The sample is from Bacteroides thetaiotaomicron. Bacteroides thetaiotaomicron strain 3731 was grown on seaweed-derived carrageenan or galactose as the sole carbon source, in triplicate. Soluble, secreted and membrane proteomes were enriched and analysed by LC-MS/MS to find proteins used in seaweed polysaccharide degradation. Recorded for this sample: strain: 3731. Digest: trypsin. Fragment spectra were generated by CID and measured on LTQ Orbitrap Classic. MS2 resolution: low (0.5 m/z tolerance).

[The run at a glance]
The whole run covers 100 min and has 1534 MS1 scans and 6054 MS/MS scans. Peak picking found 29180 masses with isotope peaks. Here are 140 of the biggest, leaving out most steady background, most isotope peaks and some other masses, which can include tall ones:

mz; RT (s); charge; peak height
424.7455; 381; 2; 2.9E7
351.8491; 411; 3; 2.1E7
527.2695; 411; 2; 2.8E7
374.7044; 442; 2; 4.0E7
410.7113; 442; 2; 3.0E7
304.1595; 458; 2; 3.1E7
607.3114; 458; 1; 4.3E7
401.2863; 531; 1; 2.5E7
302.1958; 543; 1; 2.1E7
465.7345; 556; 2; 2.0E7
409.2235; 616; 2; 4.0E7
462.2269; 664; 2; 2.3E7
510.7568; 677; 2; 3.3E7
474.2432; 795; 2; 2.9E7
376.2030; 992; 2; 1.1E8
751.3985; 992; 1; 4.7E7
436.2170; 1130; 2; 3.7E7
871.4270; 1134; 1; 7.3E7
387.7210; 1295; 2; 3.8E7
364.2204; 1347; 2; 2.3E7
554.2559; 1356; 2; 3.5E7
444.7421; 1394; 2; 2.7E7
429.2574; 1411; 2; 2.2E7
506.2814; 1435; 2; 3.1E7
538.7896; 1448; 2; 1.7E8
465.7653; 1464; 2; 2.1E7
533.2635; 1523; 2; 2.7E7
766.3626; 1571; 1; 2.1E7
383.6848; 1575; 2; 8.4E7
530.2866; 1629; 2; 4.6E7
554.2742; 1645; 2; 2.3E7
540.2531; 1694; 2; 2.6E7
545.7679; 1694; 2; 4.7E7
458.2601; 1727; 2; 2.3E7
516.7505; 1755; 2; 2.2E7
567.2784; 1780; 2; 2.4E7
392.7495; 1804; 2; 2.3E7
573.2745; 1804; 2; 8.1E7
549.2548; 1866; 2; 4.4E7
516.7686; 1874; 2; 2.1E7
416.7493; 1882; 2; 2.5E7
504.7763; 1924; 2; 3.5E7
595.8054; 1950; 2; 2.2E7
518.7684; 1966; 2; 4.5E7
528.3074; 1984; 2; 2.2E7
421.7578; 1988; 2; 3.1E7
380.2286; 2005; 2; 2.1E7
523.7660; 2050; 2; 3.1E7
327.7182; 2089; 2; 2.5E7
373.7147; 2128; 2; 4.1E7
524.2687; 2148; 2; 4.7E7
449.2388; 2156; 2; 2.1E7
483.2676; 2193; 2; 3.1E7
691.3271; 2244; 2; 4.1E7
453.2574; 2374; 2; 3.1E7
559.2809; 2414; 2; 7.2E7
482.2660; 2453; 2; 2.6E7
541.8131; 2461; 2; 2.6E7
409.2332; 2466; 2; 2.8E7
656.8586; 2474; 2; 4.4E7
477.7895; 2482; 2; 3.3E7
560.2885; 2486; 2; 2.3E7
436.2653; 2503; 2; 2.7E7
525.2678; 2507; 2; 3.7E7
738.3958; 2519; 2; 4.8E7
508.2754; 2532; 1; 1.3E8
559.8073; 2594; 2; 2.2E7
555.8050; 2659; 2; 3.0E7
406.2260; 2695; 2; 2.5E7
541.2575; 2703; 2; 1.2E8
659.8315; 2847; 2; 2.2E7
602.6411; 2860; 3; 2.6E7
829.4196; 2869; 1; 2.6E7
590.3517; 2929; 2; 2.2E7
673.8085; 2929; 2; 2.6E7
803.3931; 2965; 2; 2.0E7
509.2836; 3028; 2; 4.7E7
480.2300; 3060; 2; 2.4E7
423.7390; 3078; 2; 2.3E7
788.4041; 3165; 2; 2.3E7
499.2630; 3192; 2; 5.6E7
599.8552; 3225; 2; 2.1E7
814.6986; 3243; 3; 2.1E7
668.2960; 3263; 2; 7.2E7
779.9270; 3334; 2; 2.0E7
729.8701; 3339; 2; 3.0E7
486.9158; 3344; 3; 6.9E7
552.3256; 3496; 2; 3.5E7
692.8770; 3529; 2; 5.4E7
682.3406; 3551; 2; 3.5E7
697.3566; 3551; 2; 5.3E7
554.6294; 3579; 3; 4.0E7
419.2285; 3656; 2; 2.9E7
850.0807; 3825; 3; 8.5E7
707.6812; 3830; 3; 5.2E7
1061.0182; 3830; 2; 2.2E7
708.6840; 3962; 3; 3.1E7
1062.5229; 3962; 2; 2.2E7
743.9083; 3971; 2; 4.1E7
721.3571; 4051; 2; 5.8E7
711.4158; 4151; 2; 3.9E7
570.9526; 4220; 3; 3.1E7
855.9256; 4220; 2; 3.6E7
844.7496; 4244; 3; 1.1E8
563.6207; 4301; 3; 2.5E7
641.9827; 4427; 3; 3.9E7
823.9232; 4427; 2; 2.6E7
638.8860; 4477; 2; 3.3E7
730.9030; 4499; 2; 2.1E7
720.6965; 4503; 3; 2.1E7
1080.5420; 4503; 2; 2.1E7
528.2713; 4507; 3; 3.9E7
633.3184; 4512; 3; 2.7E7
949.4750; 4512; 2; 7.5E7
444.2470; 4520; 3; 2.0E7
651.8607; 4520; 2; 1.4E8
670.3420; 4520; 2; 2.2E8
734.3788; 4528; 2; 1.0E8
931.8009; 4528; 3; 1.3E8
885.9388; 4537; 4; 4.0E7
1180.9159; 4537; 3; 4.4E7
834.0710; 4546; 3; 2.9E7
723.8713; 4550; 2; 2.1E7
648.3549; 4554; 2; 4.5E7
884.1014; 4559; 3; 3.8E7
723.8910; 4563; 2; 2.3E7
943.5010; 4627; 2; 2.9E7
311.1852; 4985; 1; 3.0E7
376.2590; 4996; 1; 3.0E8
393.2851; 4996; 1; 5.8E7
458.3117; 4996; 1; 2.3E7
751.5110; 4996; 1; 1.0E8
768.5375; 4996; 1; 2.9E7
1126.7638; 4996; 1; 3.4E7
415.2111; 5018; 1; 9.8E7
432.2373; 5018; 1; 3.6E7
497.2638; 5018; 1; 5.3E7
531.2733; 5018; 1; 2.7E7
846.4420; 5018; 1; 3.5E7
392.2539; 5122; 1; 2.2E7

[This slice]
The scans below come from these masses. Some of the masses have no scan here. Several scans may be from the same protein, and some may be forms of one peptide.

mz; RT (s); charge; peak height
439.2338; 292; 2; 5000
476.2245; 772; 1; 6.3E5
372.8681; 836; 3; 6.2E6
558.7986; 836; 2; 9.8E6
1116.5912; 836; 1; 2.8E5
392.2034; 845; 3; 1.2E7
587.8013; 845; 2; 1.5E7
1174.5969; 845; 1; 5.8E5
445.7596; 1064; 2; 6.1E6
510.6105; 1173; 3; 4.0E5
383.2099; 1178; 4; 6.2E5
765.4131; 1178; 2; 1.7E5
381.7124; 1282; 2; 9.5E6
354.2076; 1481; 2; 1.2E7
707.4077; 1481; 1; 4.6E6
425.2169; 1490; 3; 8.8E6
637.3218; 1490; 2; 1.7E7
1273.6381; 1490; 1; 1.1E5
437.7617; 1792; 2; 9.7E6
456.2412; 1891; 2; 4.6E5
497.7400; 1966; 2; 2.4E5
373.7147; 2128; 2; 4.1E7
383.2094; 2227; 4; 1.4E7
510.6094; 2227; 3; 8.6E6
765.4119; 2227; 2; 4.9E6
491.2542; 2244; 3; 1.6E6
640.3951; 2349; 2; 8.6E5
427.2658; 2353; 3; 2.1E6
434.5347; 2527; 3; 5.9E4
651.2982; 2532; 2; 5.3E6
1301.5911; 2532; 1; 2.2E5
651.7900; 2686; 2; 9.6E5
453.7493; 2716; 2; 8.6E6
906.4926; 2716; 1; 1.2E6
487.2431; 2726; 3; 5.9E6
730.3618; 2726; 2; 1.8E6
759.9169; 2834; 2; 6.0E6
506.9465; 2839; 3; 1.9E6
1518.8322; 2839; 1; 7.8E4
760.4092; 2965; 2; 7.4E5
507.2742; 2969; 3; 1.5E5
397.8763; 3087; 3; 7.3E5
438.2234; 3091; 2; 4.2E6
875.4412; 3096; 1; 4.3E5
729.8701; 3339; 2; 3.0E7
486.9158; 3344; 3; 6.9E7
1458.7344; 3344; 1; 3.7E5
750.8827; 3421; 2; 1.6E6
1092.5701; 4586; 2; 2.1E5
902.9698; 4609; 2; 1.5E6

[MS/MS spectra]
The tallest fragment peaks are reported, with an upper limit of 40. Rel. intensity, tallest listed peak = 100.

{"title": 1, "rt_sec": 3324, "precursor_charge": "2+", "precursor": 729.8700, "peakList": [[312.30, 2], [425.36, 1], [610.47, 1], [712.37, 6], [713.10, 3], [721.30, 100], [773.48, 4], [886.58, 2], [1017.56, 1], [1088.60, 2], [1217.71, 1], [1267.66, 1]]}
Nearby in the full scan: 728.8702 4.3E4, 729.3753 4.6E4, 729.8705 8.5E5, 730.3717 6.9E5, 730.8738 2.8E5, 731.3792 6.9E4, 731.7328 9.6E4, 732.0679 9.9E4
ID: QLESDIYNAIHR - 0.99
Protein: YtxH domain-containing protein (ERS852557_03878, A0A174VXA7)
Fragment assignments:
  312.30 y2
  425.36 y3
  610.47 y5
  773.48 y6
  886.58 y7
  1088.60 y9
  1217.71 y10
  1017.56 b9-NH3
  1267.66 b11-NH3
  721.30 precursor-H2O 2+

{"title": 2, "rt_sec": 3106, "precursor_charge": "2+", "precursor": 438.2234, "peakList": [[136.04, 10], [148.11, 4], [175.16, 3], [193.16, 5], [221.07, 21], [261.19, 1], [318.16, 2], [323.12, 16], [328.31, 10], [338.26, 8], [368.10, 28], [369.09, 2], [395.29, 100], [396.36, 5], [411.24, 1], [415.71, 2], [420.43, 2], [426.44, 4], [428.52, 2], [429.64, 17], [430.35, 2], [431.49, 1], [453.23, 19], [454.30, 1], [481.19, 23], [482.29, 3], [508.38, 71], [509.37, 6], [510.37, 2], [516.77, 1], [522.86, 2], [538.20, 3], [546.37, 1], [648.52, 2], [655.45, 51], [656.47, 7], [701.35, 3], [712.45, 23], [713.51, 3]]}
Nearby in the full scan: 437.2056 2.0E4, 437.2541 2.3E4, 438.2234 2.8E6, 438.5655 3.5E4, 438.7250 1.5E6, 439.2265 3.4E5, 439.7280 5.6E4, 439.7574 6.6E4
ID: YGFLGYR - 0.99
Protein: Outer membrane beta-barrel protein (BatF92_23920, A0A173VGV4)
Fragment assignments:
  175.16 y1
  338.26 y2
  395.29 y3
  508.38 y4
  655.45 y5
  328.31 y5 2+
  712.45 y6
  221.07 b2
  368.10 b3
  481.19 b4
  538.20 b5
  701.35 b6
  193.16 a2
  453.23 a4
  369.09 b3 iso1
  396.36 y3 iso1
  482.29 b4 iso1
  509.37 y4 iso1
  656.47 y5 iso1
  713.51 y6 iso1

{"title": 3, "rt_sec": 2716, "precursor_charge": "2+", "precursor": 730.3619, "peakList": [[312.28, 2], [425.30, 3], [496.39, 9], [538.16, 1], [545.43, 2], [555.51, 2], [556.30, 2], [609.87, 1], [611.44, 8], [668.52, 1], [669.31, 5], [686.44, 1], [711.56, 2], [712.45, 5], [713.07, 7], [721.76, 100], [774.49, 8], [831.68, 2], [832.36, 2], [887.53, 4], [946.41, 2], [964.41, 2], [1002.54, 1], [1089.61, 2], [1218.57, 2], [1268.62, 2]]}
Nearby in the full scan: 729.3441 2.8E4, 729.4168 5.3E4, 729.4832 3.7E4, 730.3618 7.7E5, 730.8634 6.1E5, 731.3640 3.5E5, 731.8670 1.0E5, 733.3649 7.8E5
ID: QLESDIYN(deam)AIHR - 0.99
Protein: YtxH domain-containing protein (ERS852557_03878, A0A174VXA7)
Fragment assignments:
  312.28 y2
  425.30 y3
  496.39 y4
  611.44 y5
  774.49 y6
  887.53 y7
  1089.61 y9
  686.44 b6
  556.30 b5-NH3
  669.31 b6-NH3
  832.36 b7-NH3
  1268.62 b11-NH3
  721.76 precursor-H2O 2+

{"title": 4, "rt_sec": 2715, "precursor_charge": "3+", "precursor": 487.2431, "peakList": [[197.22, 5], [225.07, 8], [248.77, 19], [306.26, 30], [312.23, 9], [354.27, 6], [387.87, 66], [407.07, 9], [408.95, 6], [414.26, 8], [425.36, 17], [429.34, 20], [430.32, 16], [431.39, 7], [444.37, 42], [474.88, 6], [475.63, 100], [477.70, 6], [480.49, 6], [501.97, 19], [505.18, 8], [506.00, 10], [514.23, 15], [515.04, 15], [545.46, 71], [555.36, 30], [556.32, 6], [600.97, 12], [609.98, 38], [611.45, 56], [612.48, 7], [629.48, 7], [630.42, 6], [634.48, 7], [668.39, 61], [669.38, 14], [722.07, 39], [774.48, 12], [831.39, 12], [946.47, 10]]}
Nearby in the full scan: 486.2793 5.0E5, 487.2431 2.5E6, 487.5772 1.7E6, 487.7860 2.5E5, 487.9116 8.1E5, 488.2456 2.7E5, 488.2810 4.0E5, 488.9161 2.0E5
The same neutral mass as scan 3, in a different charge state and at about the same time. Recurring here: that scan's y2, y3, y5 and y6.
ID: QLESDIYN(deam)AIHR - 0.95
Protein: YtxH domain-containing protein (ERS852557_03878, A0A174VXA7)
Fragment assignments:
  312.23 y2
  425.36 y3
  248.77 y4 2+
  611.45 y5
  306.26 y5 2+
  774.48 y6
  387.87 y6 2+
  444.37 y7 2+
  501.97 y8 2+
  545.46 y9 2+
  609.98 y10 2+
  407.07 y10 3+
  600.97 y10-H2O 2+
  225.07 b2-NH3
  354.27 b3-NH3
  555.36 b5-H2O
  668.39 b6-H2O
  831.39 b7-H2O
  946.47 b8-H2O
  634.48 b11-H2O 2+
  612.48 y5 iso1
  669.38 b6-H2O iso1

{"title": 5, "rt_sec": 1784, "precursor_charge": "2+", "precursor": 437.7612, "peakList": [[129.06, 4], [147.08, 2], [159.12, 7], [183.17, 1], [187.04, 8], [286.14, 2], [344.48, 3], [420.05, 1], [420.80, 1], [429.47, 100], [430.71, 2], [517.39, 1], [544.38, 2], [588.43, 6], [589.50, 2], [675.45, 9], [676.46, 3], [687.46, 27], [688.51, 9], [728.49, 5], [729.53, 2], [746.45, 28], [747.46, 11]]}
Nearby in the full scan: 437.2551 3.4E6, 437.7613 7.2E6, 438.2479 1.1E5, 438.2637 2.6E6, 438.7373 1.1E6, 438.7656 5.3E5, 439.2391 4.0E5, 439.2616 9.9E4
ID: KAMNIGLK - 0.50; KAMNLGLK - 0.50
Leucine and isoleucine cannot be told apart here.
Protein: YtxH domain-containing protein (ERS852557_03878, A0A174VXA7)
Fragment assignments for the leading candidate:
  675.45 y6
  746.45 y7
  728.49 b7
  129.06 y1-H2O
  183.17 b2-NH3
  676.46 y6 iso1
  747.46 y7 iso1

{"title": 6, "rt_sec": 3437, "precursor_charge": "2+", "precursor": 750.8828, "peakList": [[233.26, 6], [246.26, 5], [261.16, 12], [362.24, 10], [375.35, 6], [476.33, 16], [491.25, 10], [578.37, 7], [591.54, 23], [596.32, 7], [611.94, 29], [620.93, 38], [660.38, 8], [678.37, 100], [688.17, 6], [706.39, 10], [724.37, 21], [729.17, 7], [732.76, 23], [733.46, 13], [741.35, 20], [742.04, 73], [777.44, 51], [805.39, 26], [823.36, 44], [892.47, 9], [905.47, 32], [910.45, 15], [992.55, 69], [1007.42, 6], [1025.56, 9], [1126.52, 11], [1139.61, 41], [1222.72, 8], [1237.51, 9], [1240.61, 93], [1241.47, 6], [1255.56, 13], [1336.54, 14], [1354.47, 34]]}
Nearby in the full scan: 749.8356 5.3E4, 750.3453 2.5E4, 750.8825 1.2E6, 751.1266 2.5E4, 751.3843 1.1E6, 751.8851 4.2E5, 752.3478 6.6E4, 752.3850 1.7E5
ID: FITFSQVSDTEVK - 0.99
Protein: Calycin-like domain-containing protein (PO127_16420, A0AAP3SH00)
Fragment assignments:
  246.26 y2
  375.35 y3
  476.33 y4
  678.37 y6
  777.44 y7
  905.47 y8
  992.55 y9
  1139.61 y10
  1240.61 y11
  620.93 y11 2+
  261.16 b2
  362.24 b3
  596.32 b5
  724.37 b6
  823.36 b7
  910.45 b8
  1025.56 b9
  1126.52 b10
  1255.56 b11
  660.38 y6-H2O
  1222.72 y11-H2O
  611.94 y11-H2O 2+
  491.25 b4-H2O
  578.37 b5-H2O
  706.39 b6-H2O
  805.39 b7-H2O
  892.47 b8-H2O
  1007.42 b9-H2O
  1237.51 b11-H2O
  233.26 a2
  1336.54 b12-H2O or y12-NH3
  742.04 precursor-H2O 2+
  1241.47 y11 iso1

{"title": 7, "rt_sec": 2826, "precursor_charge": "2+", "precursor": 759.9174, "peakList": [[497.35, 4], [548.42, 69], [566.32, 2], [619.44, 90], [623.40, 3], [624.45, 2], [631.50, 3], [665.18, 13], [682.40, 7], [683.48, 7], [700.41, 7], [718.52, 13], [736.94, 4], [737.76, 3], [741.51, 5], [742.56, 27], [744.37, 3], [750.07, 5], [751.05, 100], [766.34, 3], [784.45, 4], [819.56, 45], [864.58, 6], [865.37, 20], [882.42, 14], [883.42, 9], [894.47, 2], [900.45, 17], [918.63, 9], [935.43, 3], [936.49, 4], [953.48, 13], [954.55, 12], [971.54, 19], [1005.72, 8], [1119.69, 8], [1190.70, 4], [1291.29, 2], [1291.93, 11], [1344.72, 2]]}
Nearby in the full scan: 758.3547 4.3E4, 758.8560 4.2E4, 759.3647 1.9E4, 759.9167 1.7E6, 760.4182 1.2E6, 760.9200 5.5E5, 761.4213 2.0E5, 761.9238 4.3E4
ID: QVTANSVTVAPYIR - 0.99
Protein: Outer membrane beta-barrel protein (BatF92_23920, A0A173VGV4)
Fragment assignments:
  548.42 y4
  619.44 y5
  718.52 y6
  819.56 y7
  918.63 y8
  1005.72 y9
  1119.69 y10
  1190.70 y11
  1291.93 y12
  700.41 b7
  900.45 b9
  971.54 b10
  1344.72 b13
  497.35 b5-NH3
  682.40 b7-H2O
  784.45 b8-NH3
  882.42 b9-H2O
  953.48 b10-H2O
  751.05 precursor-H2O 2+
  883.42 b9-H2O iso1

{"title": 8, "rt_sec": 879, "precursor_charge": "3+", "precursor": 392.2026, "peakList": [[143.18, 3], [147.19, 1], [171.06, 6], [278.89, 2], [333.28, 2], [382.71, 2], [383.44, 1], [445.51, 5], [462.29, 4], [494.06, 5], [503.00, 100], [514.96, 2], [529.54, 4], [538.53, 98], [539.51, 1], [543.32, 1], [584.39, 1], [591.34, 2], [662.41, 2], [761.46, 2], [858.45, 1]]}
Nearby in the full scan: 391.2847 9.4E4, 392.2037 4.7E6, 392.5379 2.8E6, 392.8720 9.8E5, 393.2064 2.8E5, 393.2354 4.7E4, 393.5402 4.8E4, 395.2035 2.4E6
ID: VADKVAEEADK - 0.99
Protein: YtxH domain-containing protein (ERS852557_03878, A0A174VXA7)
Fragment assignments:
  147.19 y1
  333.28 y3
  462.29 y4
  591.34 y5
  662.41 y6
  761.46 y7
  445.51 y8 2+
  503.00 y9 2+
  538.53 y10 2+
  171.06 b2
  584.39 b6
  514.96 b10 2+
  494.06 y9-H2O 2+
  529.54 y10-H2O 2+
  143.18 a2

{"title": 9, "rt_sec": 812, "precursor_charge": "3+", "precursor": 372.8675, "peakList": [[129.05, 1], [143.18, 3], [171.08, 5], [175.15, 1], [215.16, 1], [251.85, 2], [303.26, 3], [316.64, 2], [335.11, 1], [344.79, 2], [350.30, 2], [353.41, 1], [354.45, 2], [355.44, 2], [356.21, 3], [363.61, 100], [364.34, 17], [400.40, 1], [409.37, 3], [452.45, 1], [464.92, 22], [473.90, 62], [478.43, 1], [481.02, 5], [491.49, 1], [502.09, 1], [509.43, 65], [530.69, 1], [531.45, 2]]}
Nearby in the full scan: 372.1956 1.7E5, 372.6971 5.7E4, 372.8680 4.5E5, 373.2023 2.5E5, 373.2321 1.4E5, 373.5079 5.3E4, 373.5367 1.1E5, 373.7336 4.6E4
ID: VAEEADKAVGK - 0.99
Protein: YtxH domain-containing protein (ERS852557_03878, A0A174VXA7)
Fragment assignments:
  303.26 y3
  409.37 y8 2+
  473.90 y9 2+
  509.43 y10 2+
  171.08 b2
  356.21 y4-H2O
  464.92 y9-H2O 2+
  143.18 a2
  363.61 b7-H2O 2+ or b7-NH3 2+

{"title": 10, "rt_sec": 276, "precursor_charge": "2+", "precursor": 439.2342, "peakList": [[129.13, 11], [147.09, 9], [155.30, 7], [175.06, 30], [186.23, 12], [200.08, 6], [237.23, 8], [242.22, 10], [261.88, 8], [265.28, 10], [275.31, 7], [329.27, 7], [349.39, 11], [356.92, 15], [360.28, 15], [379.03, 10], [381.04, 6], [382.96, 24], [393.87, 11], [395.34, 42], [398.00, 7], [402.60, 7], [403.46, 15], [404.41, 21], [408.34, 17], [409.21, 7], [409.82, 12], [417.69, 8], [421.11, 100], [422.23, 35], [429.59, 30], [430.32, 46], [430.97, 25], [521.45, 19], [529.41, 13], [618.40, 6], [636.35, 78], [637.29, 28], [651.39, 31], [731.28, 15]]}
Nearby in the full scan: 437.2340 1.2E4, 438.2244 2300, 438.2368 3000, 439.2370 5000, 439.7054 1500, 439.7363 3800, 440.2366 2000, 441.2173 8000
ID: IKDGDTTK - 0.98
Protein: Outer membrane beta-barrel protein (BatF92_23920, A0A173VGV4)
Fragment assignments:
  147.09 y1
  349.39 y3
  521.45 y5
  636.35 y6
  382.96 y7 2+
  242.22 b2
  529.41 b5
  265.28 b5 2+
  731.28 b7
  129.13 y1-H2O
  618.40 y6-H2O
  329.27 a3
  430.32 precursor-H2O 2+
  637.29 y6 iso1

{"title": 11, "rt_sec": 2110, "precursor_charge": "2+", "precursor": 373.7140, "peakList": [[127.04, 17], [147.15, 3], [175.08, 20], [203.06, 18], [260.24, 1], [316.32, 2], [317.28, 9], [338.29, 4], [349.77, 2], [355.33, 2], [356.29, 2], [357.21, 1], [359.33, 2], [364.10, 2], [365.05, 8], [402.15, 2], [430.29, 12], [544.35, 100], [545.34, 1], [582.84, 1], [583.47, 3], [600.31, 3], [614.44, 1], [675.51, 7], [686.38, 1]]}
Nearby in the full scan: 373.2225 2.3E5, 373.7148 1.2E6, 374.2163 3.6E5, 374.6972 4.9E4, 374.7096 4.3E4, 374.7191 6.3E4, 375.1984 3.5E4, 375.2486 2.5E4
ID: AMNIGLK - 0.50; AMNLGLK - 0.50
Leucine and isoleucine cannot be told apart here.
Protein: YtxH domain-containing protein (ERS852557_03878, A0A174VXA7)
Fragment assignments for the leading candidate:
  147.15 y1
  260.24 y2
  317.28 y3
  544.35 y5
  675.51 y6
  338.29 y6 2+
  203.06 b2
  600.31 b6
  583.47 b6-NH3
  175.08 a2
  430.29 y4 or b4
  545.34 y5 iso1

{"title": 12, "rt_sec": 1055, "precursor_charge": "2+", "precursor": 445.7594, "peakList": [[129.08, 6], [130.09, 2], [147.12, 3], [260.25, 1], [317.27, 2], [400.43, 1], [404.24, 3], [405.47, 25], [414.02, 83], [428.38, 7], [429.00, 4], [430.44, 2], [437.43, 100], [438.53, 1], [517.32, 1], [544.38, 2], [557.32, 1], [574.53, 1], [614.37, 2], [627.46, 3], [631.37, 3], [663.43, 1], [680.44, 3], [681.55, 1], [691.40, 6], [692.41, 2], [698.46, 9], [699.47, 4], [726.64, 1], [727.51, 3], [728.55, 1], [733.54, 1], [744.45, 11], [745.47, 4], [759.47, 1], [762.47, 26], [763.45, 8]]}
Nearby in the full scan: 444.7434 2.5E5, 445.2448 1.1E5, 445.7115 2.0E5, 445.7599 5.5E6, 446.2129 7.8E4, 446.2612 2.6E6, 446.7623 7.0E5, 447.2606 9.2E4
ID: KAM(ox)NIGLK - 0.50; KAM(ox)NLGLK - 0.50
Leucine and isoleucine cannot be told apart here.
Protein: YtxH domain-containing protein (ERS852557_03878, A0A174VXA7)
Fragment assignments for the leading candidate:
  147.12 y1
  260.25 y2
  317.27 y3
  691.40 y6
  762.47 y7
  631.37 b6
  744.45 b7
  129.08 y1-H2O
  727.51 b7-NH3
  692.41 y6 iso1
  728.55 b7-NH3 iso1
  763.45 y7 iso1

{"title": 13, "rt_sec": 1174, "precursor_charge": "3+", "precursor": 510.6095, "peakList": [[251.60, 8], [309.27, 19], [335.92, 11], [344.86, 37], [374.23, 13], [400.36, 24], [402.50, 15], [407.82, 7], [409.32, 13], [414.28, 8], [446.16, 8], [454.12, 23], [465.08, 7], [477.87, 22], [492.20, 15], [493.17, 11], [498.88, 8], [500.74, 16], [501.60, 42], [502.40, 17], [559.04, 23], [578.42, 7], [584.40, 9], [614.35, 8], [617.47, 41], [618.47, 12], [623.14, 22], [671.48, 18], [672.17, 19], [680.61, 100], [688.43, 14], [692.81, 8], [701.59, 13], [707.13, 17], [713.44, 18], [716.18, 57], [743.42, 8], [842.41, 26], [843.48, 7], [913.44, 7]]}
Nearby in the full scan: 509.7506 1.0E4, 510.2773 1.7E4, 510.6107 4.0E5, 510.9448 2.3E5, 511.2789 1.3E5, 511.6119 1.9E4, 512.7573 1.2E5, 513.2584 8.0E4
Relative to scan 8, the neutral mass is about 355.22 Da heavier. Shared peaks include that scan's b6. Shifted by that mass, divided by the ion's charge: that scan's y1 to 502.40 (y5 here), y3 to 688.43 (y7 here), y8 2+ to 623.14 (y12 2+ here), y9 2+ to 680.61 (y13 2+ here), y10 2+ to 716.18 (y14 2+ here).
ID: VADKVAEEADKAVGK - 0.99
Protein: YtxH domain-containing protein (ERS852557_03878, A0A174VXA7)
Fragment assignments:
  374.23 y4
  502.40 y5
  251.60 y5 2+
  617.47 y6
  309.27 y6 2+
  688.43 y7
  344.86 y7 2+
  409.32 y8 2+
  559.04 y11 2+
  623.14 y12 2+
  680.61 y13 2+
  454.12 y13 3+
  716.18 y14 2+
  477.87 y14 3+
  414.28 b4
  584.40 b6
  713.44 b7
  842.41 b8
  913.44 b9
  335.92 y7-H2O 2+
  400.36 y8-H2O 2+
  671.48 y13-H2O 2+ or y7-NH3
  618.47 y6 iso1
  843.48 b8 iso1

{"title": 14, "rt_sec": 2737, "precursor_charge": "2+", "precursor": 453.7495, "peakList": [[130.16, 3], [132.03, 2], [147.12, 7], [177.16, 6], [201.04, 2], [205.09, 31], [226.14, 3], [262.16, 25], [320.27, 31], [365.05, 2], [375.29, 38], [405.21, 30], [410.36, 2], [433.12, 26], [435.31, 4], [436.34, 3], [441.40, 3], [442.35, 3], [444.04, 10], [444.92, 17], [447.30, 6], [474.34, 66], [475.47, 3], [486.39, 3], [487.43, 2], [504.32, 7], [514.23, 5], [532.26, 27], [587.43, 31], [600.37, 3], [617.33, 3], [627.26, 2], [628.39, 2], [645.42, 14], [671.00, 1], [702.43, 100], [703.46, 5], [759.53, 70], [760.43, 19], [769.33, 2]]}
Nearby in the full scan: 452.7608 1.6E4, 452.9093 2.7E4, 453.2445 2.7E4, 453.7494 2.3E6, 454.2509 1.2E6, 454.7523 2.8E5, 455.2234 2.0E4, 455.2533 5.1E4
ID: FGDIVIDK - 0.99
Protein: Calycin-like domain-containing protein (PO127_16420, A0AAP3SH00)
Fragment assignments:
  147.12 y1
  262.16 y2
  375.29 y3
  474.34 y4
  587.43 y5
  702.43 y6
  759.53 y7
  205.09 b2
  320.27 b3
  433.12 b4
  532.26 b5
  645.42 b6
  760.43 b7
  130.16 y1-NH3
  514.23 b5-H2O
  628.39 b6-NH3
  177.16 a2
  504.32 a5
  617.33 a6
  444.92 precursor-H2O 2+
  475.47 y4 iso1
  703.46 y6 iso1

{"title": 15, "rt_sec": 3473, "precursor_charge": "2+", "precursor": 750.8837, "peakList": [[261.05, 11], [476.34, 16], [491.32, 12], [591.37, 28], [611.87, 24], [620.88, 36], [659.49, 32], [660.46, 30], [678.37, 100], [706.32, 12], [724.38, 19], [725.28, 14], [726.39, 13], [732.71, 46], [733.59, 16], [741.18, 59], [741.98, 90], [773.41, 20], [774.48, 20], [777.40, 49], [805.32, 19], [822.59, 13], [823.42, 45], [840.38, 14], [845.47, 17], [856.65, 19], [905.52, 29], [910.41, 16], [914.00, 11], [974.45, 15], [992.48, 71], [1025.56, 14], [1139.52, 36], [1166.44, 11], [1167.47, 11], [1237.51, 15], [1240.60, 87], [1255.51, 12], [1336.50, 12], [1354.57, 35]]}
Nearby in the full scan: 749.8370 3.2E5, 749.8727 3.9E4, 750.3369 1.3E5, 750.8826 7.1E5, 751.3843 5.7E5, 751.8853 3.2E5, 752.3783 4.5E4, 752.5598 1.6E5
Same precursor as scan 6. Recurring here: scan 6's y4, y6, y7, y8, y9, y10, y11 and y11 2+.
ID: FITFSQVSDTEVK - 0.99
Protein: Calycin-like domain-containing protein (PO127_16420, A0AAP3SH00)
Fragment assignments:
  476.34 y4
  591.37 y5
  678.37 y6
  777.40 y7
  905.52 y8
  992.48 y9
  1139.52 y10
  1240.60 y11
  620.88 y11 2+
  261.05 b2
  724.38 b6
  823.42 b7
  910.41 b8
  1025.56 b9
  1255.51 b11
  1354.57 b12
  974.45 y9-H2O
  611.87 y11-H2O 2+
  491.32 b4-H2O
  706.32 b6-H2O
  1237.51 b11-H2O
  741.98 precursor-H2O 2+

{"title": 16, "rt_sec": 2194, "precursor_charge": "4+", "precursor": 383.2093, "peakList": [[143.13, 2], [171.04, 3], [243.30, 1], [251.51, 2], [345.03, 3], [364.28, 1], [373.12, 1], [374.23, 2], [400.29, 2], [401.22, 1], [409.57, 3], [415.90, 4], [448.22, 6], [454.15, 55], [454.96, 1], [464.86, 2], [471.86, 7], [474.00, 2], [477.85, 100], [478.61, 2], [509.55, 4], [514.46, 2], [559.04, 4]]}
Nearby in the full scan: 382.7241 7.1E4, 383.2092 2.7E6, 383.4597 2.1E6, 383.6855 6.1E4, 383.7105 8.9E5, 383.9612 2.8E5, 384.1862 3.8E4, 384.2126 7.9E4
Same neutral mass as scan 13, at another charge, but 17 min later. Shared peaks include that scan's y4, y7 2+, y11 2+, y13 3+ and y14 3+.
ID: VADKVAEEADKAVGK - 0.99
Protein: YtxH domain-containing protein (ERS852557_03878, A0A174VXA7)
Fragment assignments:
  374.23 y4
  345.03 y7 2+
  509.55 y10 2+
  559.04 y11 2+
  454.15 y13 3+
  477.85 y14 3+
  171.04 b2

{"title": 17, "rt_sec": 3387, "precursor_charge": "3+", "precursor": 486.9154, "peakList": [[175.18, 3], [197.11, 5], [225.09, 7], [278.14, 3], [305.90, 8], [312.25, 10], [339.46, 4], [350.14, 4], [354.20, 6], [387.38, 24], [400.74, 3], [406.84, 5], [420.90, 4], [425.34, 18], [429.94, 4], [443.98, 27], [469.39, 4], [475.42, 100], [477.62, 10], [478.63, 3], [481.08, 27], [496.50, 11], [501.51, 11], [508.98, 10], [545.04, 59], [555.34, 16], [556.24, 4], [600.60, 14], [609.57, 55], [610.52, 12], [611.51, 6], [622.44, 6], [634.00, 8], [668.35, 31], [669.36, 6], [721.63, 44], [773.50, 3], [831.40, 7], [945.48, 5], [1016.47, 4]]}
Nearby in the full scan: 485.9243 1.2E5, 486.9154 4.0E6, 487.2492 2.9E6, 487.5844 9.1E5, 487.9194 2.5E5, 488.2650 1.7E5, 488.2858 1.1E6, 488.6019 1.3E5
Same neutral mass as scan 1, at another charge. Shared peaks include that scan's y2, y3 and y6.
ID: QLESDIYNAIHR - 0.99
Protein: YtxH domain-containing protein (ERS852557_03878, A0A174VXA7)
Fragment assignments:
  175.18 y1
  312.25 y2
  425.34 y3
  496.50 y4
  305.90 y5 2+
  773.50 y6
  387.38 y6 2+
  443.98 y7 2+
  501.51 y8 2+
  545.04 y9 2+
  609.57 y10 2+
  406.84 y10 3+
  600.60 y10-H2O 2+
  354.20 b3-NH3
  555.34 b5-H2O
  668.35 b6-H2O
  831.40 b7-H2O
  945.48 b8-H2O
  508.98 b9-H2O 2+
  634.00 b11-H2O 2+
  481.08 precursor-H2O 3+

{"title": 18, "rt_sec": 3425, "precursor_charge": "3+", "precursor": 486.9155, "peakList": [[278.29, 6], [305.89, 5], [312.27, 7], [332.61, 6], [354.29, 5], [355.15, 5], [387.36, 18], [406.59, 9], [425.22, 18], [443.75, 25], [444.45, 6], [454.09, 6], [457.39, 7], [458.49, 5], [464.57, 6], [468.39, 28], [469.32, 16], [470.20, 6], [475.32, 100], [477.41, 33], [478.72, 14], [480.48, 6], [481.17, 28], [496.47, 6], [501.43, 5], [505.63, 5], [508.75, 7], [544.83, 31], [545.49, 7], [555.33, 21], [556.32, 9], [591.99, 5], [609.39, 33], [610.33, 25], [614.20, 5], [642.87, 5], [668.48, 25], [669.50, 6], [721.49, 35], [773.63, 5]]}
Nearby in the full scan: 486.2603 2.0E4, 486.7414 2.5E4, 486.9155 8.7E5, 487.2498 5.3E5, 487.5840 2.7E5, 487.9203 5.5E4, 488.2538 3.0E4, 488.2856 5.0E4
Same precursor as scan 17. The peaks in common include that scan's y4, y6, y6 2+, y7 2+, y8 2+, y9 2+, y10 2+ and y10 3+.
ID: QLESDIYNAIHR - 0.99
Protein: YtxH domain-containing protein (ERS852557_03878, A0A174VXA7)
Fragment assignments:
  312.27 y2
  496.47 y4
  773.63 y6
  387.36 y6 2+
  443.75 y7 2+
  501.43 y8 2+
  544.83 y9 2+
  609.39 y10 2+
  406.59 y10 3+
  642.87 b11 2+
  354.29 b3-NH3
  555.33 b5-H2O
  425.22 y3 or b7 2+
  481.17 precursor-H2O 3+
  556.32 b5-H2O iso1

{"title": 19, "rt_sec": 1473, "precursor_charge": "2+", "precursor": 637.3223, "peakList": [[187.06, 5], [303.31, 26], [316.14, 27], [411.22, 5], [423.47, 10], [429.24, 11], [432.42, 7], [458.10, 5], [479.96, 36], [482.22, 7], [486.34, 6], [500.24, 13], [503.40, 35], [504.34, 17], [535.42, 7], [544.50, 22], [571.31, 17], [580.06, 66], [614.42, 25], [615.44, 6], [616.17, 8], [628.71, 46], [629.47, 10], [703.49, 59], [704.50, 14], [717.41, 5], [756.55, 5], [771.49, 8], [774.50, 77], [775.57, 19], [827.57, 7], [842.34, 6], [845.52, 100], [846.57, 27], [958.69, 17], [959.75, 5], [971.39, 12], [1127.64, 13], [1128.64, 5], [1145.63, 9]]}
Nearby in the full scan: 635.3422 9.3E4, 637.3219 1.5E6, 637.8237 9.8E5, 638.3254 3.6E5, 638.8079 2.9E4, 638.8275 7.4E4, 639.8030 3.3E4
ID: DAEIAAAEAERK - 0.99
Protein: YtxH domain-containing protein (ERS852557_03878, A0A174VXA7)
Fragment assignments:
  303.31 y2
  432.42 y3
  503.40 y4
  703.49 y6
  774.50 y7
  845.52 y8
  423.47 y8 2+
  958.69 y9
  479.96 y9 2+
  544.50 y10 2+
  580.06 y11 2+
  187.06 b2
  316.14 b3
  429.24 b4
  500.24 b5
  571.31 b6
  771.49 b8
  842.34 b9
  971.39 b10
  1127.64 b11
  486.34 y4-NH3
  756.55 y7-H2O
  827.57 y8-H2O
  535.42 y10-H2O 2+
  411.22 b4-H2O
  482.22 b5-H2O
  614.42 y5-H2O or a7
  628.71 precursor-H2O 2+
  704.50 y6 iso1
  775.57 y7 iso1
  846.57 y8 iso1
  959.75 y9 iso1
  1128.64 b11 iso1

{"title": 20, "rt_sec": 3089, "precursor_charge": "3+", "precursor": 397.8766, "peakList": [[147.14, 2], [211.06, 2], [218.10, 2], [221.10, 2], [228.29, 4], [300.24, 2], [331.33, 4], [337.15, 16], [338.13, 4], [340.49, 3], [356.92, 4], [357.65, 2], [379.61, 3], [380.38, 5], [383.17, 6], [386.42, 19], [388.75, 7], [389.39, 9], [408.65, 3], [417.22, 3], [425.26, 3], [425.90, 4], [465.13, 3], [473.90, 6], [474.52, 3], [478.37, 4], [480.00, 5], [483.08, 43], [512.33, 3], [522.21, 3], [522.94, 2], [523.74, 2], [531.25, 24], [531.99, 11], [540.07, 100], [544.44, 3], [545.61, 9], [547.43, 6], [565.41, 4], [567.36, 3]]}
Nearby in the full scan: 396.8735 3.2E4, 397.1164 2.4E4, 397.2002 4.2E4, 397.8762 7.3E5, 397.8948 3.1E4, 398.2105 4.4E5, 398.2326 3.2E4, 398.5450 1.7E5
ID: LNDHFSFIAK - 0.99
Protein: Outer membrane beta-barrel protein (BatF92_23920, A0A173VGV4)
Fragment assignments:
  147.14 y1
  331.33 y3
  478.37 y4
  565.41 y5
  356.92 y6 2+
  425.26 y7 2+
  483.08 y8 2+
  540.07 y9 2+
  228.29 b2
  531.25 y9-NH3 2+ or y9-H2O 2+

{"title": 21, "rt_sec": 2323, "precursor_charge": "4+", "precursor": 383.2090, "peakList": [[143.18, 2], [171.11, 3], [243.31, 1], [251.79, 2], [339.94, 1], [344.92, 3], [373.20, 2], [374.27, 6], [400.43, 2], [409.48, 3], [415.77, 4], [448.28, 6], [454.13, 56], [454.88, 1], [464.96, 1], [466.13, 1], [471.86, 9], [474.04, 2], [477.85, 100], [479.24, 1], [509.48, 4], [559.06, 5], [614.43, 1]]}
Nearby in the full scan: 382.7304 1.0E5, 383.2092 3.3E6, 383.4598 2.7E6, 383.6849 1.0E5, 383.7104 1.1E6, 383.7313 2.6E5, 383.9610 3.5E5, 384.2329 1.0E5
Same neutral mass as scan 13, at another charge, but 19 min later. Shared peaks include scan 13's y4, y5 2+, y7 2+, y8 2+, y11 2+, y13 3+ and y14 3+.
ID: VADKVAEEADKAVGK - 0.99
Protein: YtxH domain-containing protein (ERS852557_03878, A0A174VXA7)
Fragment assignments:
  374.27 y4
  251.79 y5 2+
  344.92 y7 2+
  409.48 y8 2+
  509.48 y10 2+
  559.06 y11 2+
  373.20 y11 3+
  415.77 y12 3+
  454.13 y13 3+
  477.85 y14 3+
  171.11 b2
  471.86 y14-H2O 3+

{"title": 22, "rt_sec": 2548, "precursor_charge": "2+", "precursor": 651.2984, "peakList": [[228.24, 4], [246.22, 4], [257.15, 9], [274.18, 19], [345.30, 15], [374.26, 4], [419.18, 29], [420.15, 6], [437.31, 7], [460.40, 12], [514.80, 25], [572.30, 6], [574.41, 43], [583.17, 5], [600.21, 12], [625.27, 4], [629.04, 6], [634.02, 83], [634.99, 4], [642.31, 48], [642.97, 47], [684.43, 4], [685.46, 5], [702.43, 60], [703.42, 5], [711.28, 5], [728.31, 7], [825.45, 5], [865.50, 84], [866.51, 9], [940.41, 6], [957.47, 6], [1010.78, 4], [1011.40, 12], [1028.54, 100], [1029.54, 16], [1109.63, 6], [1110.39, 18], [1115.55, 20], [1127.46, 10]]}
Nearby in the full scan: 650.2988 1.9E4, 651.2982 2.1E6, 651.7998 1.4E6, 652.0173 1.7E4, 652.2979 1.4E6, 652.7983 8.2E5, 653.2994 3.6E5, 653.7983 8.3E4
ID: WSYYQNDAVR - 0.99
Protein: Outer membrane beta-barrel protein (BatF92_23920, A0A173VGV4)
Fragment assignments:
  345.30 y3
  460.40 y4
  574.41 y5
  702.43 y6
  865.50 y7
  1028.54 y8
  514.80 y8 2+
  1115.55 y9
  437.31 b3
  600.21 b4
  728.31 b5
  957.47 b7
  1127.46 b9
  684.43 y6-H2O
  685.46 y6-NH3
  419.18 b3-H2O
  711.28 b5-NH3
  825.45 b6-NH3
  940.41 b7-NH3
  1109.63 b9-H2O
  1110.39 b9-NH3
  246.22 a2
  572.30 a4
  257.15 y2-NH3 or b2-NH3
  274.18 b2 or y2
  1011.40 b8-NH3 or y8-NH3
  642.31 precursor-H2O 2+
  420.15 b3-H2O iso1
  703.42 y6 iso1
  866.51 y7 iso1
  1029.54 y8 iso1

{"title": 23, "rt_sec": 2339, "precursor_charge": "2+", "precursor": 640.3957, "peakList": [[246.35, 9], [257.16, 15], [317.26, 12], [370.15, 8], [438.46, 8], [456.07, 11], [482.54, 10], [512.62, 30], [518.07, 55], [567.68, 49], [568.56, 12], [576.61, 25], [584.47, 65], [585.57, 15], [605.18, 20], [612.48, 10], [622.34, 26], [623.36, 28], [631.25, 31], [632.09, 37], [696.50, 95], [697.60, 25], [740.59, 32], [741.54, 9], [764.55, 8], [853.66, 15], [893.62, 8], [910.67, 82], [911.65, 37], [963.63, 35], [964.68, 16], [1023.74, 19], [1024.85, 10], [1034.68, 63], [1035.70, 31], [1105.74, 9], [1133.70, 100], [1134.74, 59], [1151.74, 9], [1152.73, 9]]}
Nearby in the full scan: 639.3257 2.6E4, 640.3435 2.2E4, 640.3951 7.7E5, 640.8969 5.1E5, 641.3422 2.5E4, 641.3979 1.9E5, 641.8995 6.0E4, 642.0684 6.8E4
ID: AGQIGLRPGIAVK - 0.99
Protein: Outer membrane beta-barrel protein (BatF92_23920, A0A173VGV4)
Fragment assignments:
  246.35 y2
  317.26 y3
  584.47 y6
  740.59 y7
  853.66 y8
  910.67 y9
  456.07 y9 2+
  1023.74 y10
  512.62 y10 2+
  1151.74 y11
  576.61 y11 2+
  605.18 y12 2+
  257.16 b3
  370.15 b4
  696.50 b7
  963.63 b10
  482.54 b10 2+
  1034.68 b11
  518.07 b11 2+
  1133.70 b12
  893.62 y9-NH3
  1105.74 a12
  631.25 precursor-H2O 2+
  585.57 y6 iso1
  697.60 b7 iso1
  741.54 y7 iso1
  911.65 y9 iso1
  964.68 b10 iso1
  1024.85 y10 iso1
  1035.70 b11 iso1
  1134.74 b12 iso1

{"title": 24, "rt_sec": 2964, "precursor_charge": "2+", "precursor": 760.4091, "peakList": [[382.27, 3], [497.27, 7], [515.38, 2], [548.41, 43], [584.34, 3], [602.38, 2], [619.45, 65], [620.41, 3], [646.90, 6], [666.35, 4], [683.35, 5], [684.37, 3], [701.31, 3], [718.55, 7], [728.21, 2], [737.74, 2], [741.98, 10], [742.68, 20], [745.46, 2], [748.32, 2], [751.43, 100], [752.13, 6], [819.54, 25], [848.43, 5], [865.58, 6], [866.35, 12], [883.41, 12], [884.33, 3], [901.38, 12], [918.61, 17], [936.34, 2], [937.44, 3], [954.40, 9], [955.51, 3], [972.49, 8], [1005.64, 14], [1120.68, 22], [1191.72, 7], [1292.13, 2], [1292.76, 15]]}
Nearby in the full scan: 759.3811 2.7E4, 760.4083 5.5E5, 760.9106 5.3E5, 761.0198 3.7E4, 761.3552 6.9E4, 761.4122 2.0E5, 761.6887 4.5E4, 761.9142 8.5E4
Relative to scan 7, the neutral mass is about 0.98 Da heavier. Recurring here: scan 7's y4, y5, y6, y7, y8 and y9.
ID: QVTAN(deam)SVTVAPYIR - 0.99
Protein: Outer membrane beta-barrel protein (BatF92_23920, A0A173VGV4)
Fragment assignments:
  548.41 y4
  619.45 y5
  718.55 y6
  819.54 y7
  918.61 y8
  1005.64 y9
  1120.68 y10
  1191.72 y11
  1292.76 y12
  646.90 y12 2+
  515.38 b5
  701.31 b7
  901.38 b9
  972.49 b10
  382.27 b4-H2O
  497.27 b5-H2O
  584.34 b6-H2O
  683.35 b7-H2O
  883.41 b9-H2O
  751.43 precursor-H2O 2+
  620.41 y5 iso1
  884.33 b9-H2O iso1

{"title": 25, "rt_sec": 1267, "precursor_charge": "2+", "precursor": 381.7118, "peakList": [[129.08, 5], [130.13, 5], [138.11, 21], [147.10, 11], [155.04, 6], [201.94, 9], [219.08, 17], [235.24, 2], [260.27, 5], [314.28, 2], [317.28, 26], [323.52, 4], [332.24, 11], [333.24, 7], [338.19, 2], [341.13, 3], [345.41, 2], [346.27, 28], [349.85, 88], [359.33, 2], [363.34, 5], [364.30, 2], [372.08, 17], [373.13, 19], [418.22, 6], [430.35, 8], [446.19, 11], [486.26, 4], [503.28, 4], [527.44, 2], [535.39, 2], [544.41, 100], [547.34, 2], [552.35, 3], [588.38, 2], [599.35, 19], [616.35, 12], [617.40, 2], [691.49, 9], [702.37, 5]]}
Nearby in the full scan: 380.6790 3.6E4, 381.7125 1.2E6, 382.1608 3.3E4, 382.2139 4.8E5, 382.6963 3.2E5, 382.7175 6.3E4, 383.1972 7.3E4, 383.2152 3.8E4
ID: AM(ox)NIGLK - 0.50; AM(ox)NLGLK - 0.50
Leucine and isoleucine cannot be told apart here.
Protein: YtxH domain-containing protein (ERS852557_03878, A0A174VXA7)
Fragment assignments for the leading candidate:
  147.10 y1
  260.27 y2
  317.28 y3
  430.35 y4
  544.41 y5
  691.49 y6
  346.27 y6 2+
  219.08 b2
  446.19 b4
  503.28 b5
  616.35 b6
  129.08 y1-H2O
  130.13 y1-NH3
  527.44 y5-NH3
  486.26 b5-NH3
  599.35 b6-NH3
  418.22 a4
  588.38 a6
  617.40 b6 iso1

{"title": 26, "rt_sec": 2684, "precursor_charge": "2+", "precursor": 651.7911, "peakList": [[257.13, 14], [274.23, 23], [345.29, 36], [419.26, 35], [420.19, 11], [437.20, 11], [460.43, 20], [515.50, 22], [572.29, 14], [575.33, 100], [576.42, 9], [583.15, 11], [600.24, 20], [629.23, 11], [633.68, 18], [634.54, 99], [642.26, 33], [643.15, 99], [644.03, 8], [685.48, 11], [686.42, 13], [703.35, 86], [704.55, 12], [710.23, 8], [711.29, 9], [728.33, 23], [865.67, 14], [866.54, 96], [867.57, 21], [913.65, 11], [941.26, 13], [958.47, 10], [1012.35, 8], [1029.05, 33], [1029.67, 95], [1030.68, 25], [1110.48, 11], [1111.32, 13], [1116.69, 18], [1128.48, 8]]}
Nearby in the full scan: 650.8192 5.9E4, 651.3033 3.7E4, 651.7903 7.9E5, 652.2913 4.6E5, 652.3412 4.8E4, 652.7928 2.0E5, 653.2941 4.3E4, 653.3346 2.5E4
Against scan 22, this peptide measures about 0.99 Da heavier. The peaks in common include scan 22's b3, b4, b5, y3 and y4.
ID: WSYYQN(deam)DAVR - 0.98
Protein: Outer membrane beta-barrel protein (BatF92_23920, A0A173VGV4)
Fragment assignments:
  345.29 y3
  460.43 y4
  575.33 y5
  703.35 y6
  866.54 y7
  1029.67 y8
  515.50 y8 2+
  1116.69 y9
  437.20 b3
  600.24 b4
  728.33 b5
  958.47 b7
  1128.48 b9
  686.42 y6-NH3
  419.26 b3-H2O
  710.23 b5-H2O
  711.29 b5-NH3
  941.26 b7-NH3
  1110.48 b9-H2O
  572.29 a4
  257.13 y2-NH3 or b2-NH3
  274.23 y2 or b2
  643.15 precursor-H2O 2+
  420.19 b3-H2O iso1
  576.42 y5 iso1
  704.55 y6 iso1
  867.57 y7 iso1
  1030.68 y8 iso1

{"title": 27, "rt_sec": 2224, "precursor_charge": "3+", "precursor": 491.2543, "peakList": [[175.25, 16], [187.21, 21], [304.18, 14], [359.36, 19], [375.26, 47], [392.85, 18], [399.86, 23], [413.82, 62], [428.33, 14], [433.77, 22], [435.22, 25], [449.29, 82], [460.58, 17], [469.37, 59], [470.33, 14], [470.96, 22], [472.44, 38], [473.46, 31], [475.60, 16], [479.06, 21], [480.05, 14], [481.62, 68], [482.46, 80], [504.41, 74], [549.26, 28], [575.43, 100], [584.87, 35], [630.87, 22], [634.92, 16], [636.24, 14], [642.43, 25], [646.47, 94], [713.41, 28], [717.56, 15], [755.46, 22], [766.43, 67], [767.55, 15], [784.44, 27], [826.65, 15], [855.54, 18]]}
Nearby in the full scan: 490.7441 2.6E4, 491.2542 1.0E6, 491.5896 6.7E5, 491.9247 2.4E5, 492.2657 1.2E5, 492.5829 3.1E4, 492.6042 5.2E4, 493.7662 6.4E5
ID: IGRDAEIAAAEAER - 0.99
Protein: YtxH domain-containing protein (ERS852557_03878, A0A174VXA7)
Fragment assignments:
  175.25 y1
  304.18 y2
  375.26 y3
  504.41 y4
  575.43 y5
  646.47 y6
  717.56 y7
  359.36 y7 2+
  642.43 b6
  755.46 b7
  826.65 b8
  413.82 b8 2+
  449.29 b9 2+
  549.26 b11 2+
  584.87 b12 2+

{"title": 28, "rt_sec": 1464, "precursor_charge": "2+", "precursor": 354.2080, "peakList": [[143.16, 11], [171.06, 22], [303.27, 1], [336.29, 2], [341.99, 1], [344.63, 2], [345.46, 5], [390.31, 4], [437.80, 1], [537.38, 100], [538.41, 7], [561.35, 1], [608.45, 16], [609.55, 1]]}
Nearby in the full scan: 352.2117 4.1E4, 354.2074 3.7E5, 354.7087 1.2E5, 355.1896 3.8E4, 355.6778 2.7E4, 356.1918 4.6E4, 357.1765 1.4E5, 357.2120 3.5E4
ID: VAFSGVK - 0.99
Protein: Calycin-like domain-containing protein (PO127_16420, A0AAP3SH00)
Fragment assignments:
  303.27 y3
  390.31 y4
  537.38 y5
  608.45 y6
  171.06 b2
  561.35 b6
  143.16 a2
  345.46 precursor-H2O 2+
  538.41 y5 iso1
  609.55 y6 iso1

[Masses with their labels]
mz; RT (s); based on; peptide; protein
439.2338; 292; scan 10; IKDGDTTK; Outer membrane beta-barrel protein (A0A173VGV4)
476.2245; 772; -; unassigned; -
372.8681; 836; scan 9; VAEEADKAVGK; YtxH domain-containing protein (A0A174VXA7)
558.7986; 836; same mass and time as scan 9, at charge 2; VAEEADKAVGK; YtxH domain-containing protein (A0A174VXA7)
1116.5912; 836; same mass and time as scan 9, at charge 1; VAEEADKAVGK; YtxH domain-containing protein (A0A174VXA7)
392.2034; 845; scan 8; VADKVAEEADK; YtxH domain-containing protein (A0A174VXA7)
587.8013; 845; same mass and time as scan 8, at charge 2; VADKVAEEADK; YtxH domain-containing protein (A0A174VXA7)
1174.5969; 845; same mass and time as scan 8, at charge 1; VADKVAEEADK; YtxH domain-containing protein (A0A174VXA7)
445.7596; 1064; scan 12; KAM(ox)NIGLK (I or L uncertain); YtxH domain-containing protein (A0A174VXA7)
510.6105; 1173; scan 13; VADKVAEEADKAVGK; YtxH domain-containing protein (A0A174VXA7)
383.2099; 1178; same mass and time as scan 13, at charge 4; VADKVAEEADKAVGK; YtxH domain-containing protein (A0A174VXA7)
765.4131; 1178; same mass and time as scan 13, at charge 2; VADKVAEEADKAVGK; YtxH domain-containing protein (A0A174VXA7)
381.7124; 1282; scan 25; AM(ox)NIGLK (I or L uncertain); YtxH domain-containing protein (A0A174VXA7)
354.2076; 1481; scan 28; VAFSGVK; Calycin-like domain-containing protein (A0AAP3SH00)
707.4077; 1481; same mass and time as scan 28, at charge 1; VAFSGVK; Calycin-like domain-containing protein (A0AAP3SH00)
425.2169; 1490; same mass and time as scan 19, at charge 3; DAEIAAAEAERK; YtxH domain-containing protein (A0A174VXA7)
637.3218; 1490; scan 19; DAEIAAAEAERK; YtxH domain-containing protein (A0A174VXA7)
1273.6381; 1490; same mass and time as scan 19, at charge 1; DAEIAAAEAERK; YtxH domain-containing protein (A0A174VXA7)
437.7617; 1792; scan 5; KAMNIGLK (I or L uncertain); YtxH domain-containing protein (A0A174VXA7)
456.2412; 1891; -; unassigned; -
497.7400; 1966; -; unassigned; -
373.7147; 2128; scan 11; AMNIGLK (I or L uncertain); YtxH domain-containing protein (A0A174VXA7)
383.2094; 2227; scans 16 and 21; VADKVAEEADKAVGK; YtxH domain-containing protein (A0A174VXA7)
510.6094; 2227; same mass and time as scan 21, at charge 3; VADKVAEEADKAVGK; YtxH domain-containing protein (A0A174VXA7)
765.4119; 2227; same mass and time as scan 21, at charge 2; VADKVAEEADKAVGK; YtxH domain-containing protein (A0A174VXA7)
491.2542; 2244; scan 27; IGRDAEIAAAEAER; YtxH domain-containing protein (A0A174VXA7)
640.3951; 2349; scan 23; AGQIGLRPGIAVK; Outer membrane beta-barrel protein (A0A173VGV4)
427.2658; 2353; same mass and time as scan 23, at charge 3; AGQIGLRPGIAVK; Outer membrane beta-barrel protein (A0A173VGV4)
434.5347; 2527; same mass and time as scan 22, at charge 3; WSYYQNDAVR; Outer membrane beta-barrel protein (A0A173VGV4)
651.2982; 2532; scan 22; WSYYQNDAVR; Outer membrane beta-barrel protein (A0A173VGV4)
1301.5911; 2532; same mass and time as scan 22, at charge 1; WSYYQNDAVR; Outer membrane beta-barrel protein (A0A173VGV4)
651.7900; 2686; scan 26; WSYYQN(deam)DAVR; Outer membrane beta-barrel protein (A0A173VGV4)
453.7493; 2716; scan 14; FGDIVIDK; Calycin-like domain-containing protein (A0AAP3SH00)
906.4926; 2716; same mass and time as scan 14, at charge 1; FGDIVIDK; Calycin-like domain-containing protein (A0AAP3SH00)
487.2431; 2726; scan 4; QLESDIYN(deam)AIHR; YtxH domain-containing protein (A0A174VXA7)
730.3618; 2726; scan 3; QLESDIYN(deam)AIHR; YtxH domain-containing protein (A0A174VXA7)
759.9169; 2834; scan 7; QVTANSVTVAPYIR; Outer membrane beta-barrel protein (A0A173VGV4)
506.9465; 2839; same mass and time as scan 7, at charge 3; QVTANSVTVAPYIR; Outer membrane beta-barrel protein (A0A173VGV4)
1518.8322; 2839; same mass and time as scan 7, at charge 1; QVTANSVTVAPYIR; Outer membrane beta-barrel protein (A0A173VGV4)
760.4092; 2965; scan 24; QVTAN(deam)SVTVAPYIR; Outer membrane beta-barrel protein (A0A173VGV4)
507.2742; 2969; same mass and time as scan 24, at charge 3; QVTAN(deam)SVTVAPYIR; Outer membrane beta-barrel protein (A0A173VGV4)
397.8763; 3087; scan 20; LNDHFSFIAK; Outer membrane beta-barrel protein (A0A173VGV4)
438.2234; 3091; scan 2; YGFLGYR; Outer membrane beta-barrel protein (A0A173VGV4)
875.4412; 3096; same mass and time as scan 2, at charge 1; YGFLGYR; Outer membrane beta-barrel protein (A0A173VGV4)
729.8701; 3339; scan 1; QLESDIYNAIHR; YtxH domain-containing protein (A0A174VXA7)
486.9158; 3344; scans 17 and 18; QLESDIYNAIHR; YtxH domain-containing protein (A0A174VXA7)
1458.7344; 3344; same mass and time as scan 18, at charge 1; QLESDIYNAIHR; YtxH domain-containing protein (A0A174VXA7)
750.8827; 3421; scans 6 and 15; FITFSQVSDTEVK; Calycin-like domain-containing protein (A0AAP3SH00)
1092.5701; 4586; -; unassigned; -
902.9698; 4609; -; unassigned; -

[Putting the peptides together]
- Scans 1, 3, 4, 5, 8, 9, 11, 12, 13, 16, 17, 18, 19, 21, 25 and 27: 8 peptides of YtxH domain-containing protein (ERS852557_03878, A0A174VXA7). These scans cover residues 33-66 and 74-88 of its 95 residues.
- Scans 2, 7, 10, 20, 22, 23, 24 and 26: 6 peptides of Outer membrane beta-barrel protein (BatF92_23920, A0A173VGV4). These scans cover residues 70-93 and 107-144 of its 171 residues.
- Scans 6, 14, 15 and 28: 3 peptides of Calycin-like domain-containing protein (PO127_16420, A0AAP3SH00). These scans cover residues 77-89, 106-113 and 173-179 of its 187 residues.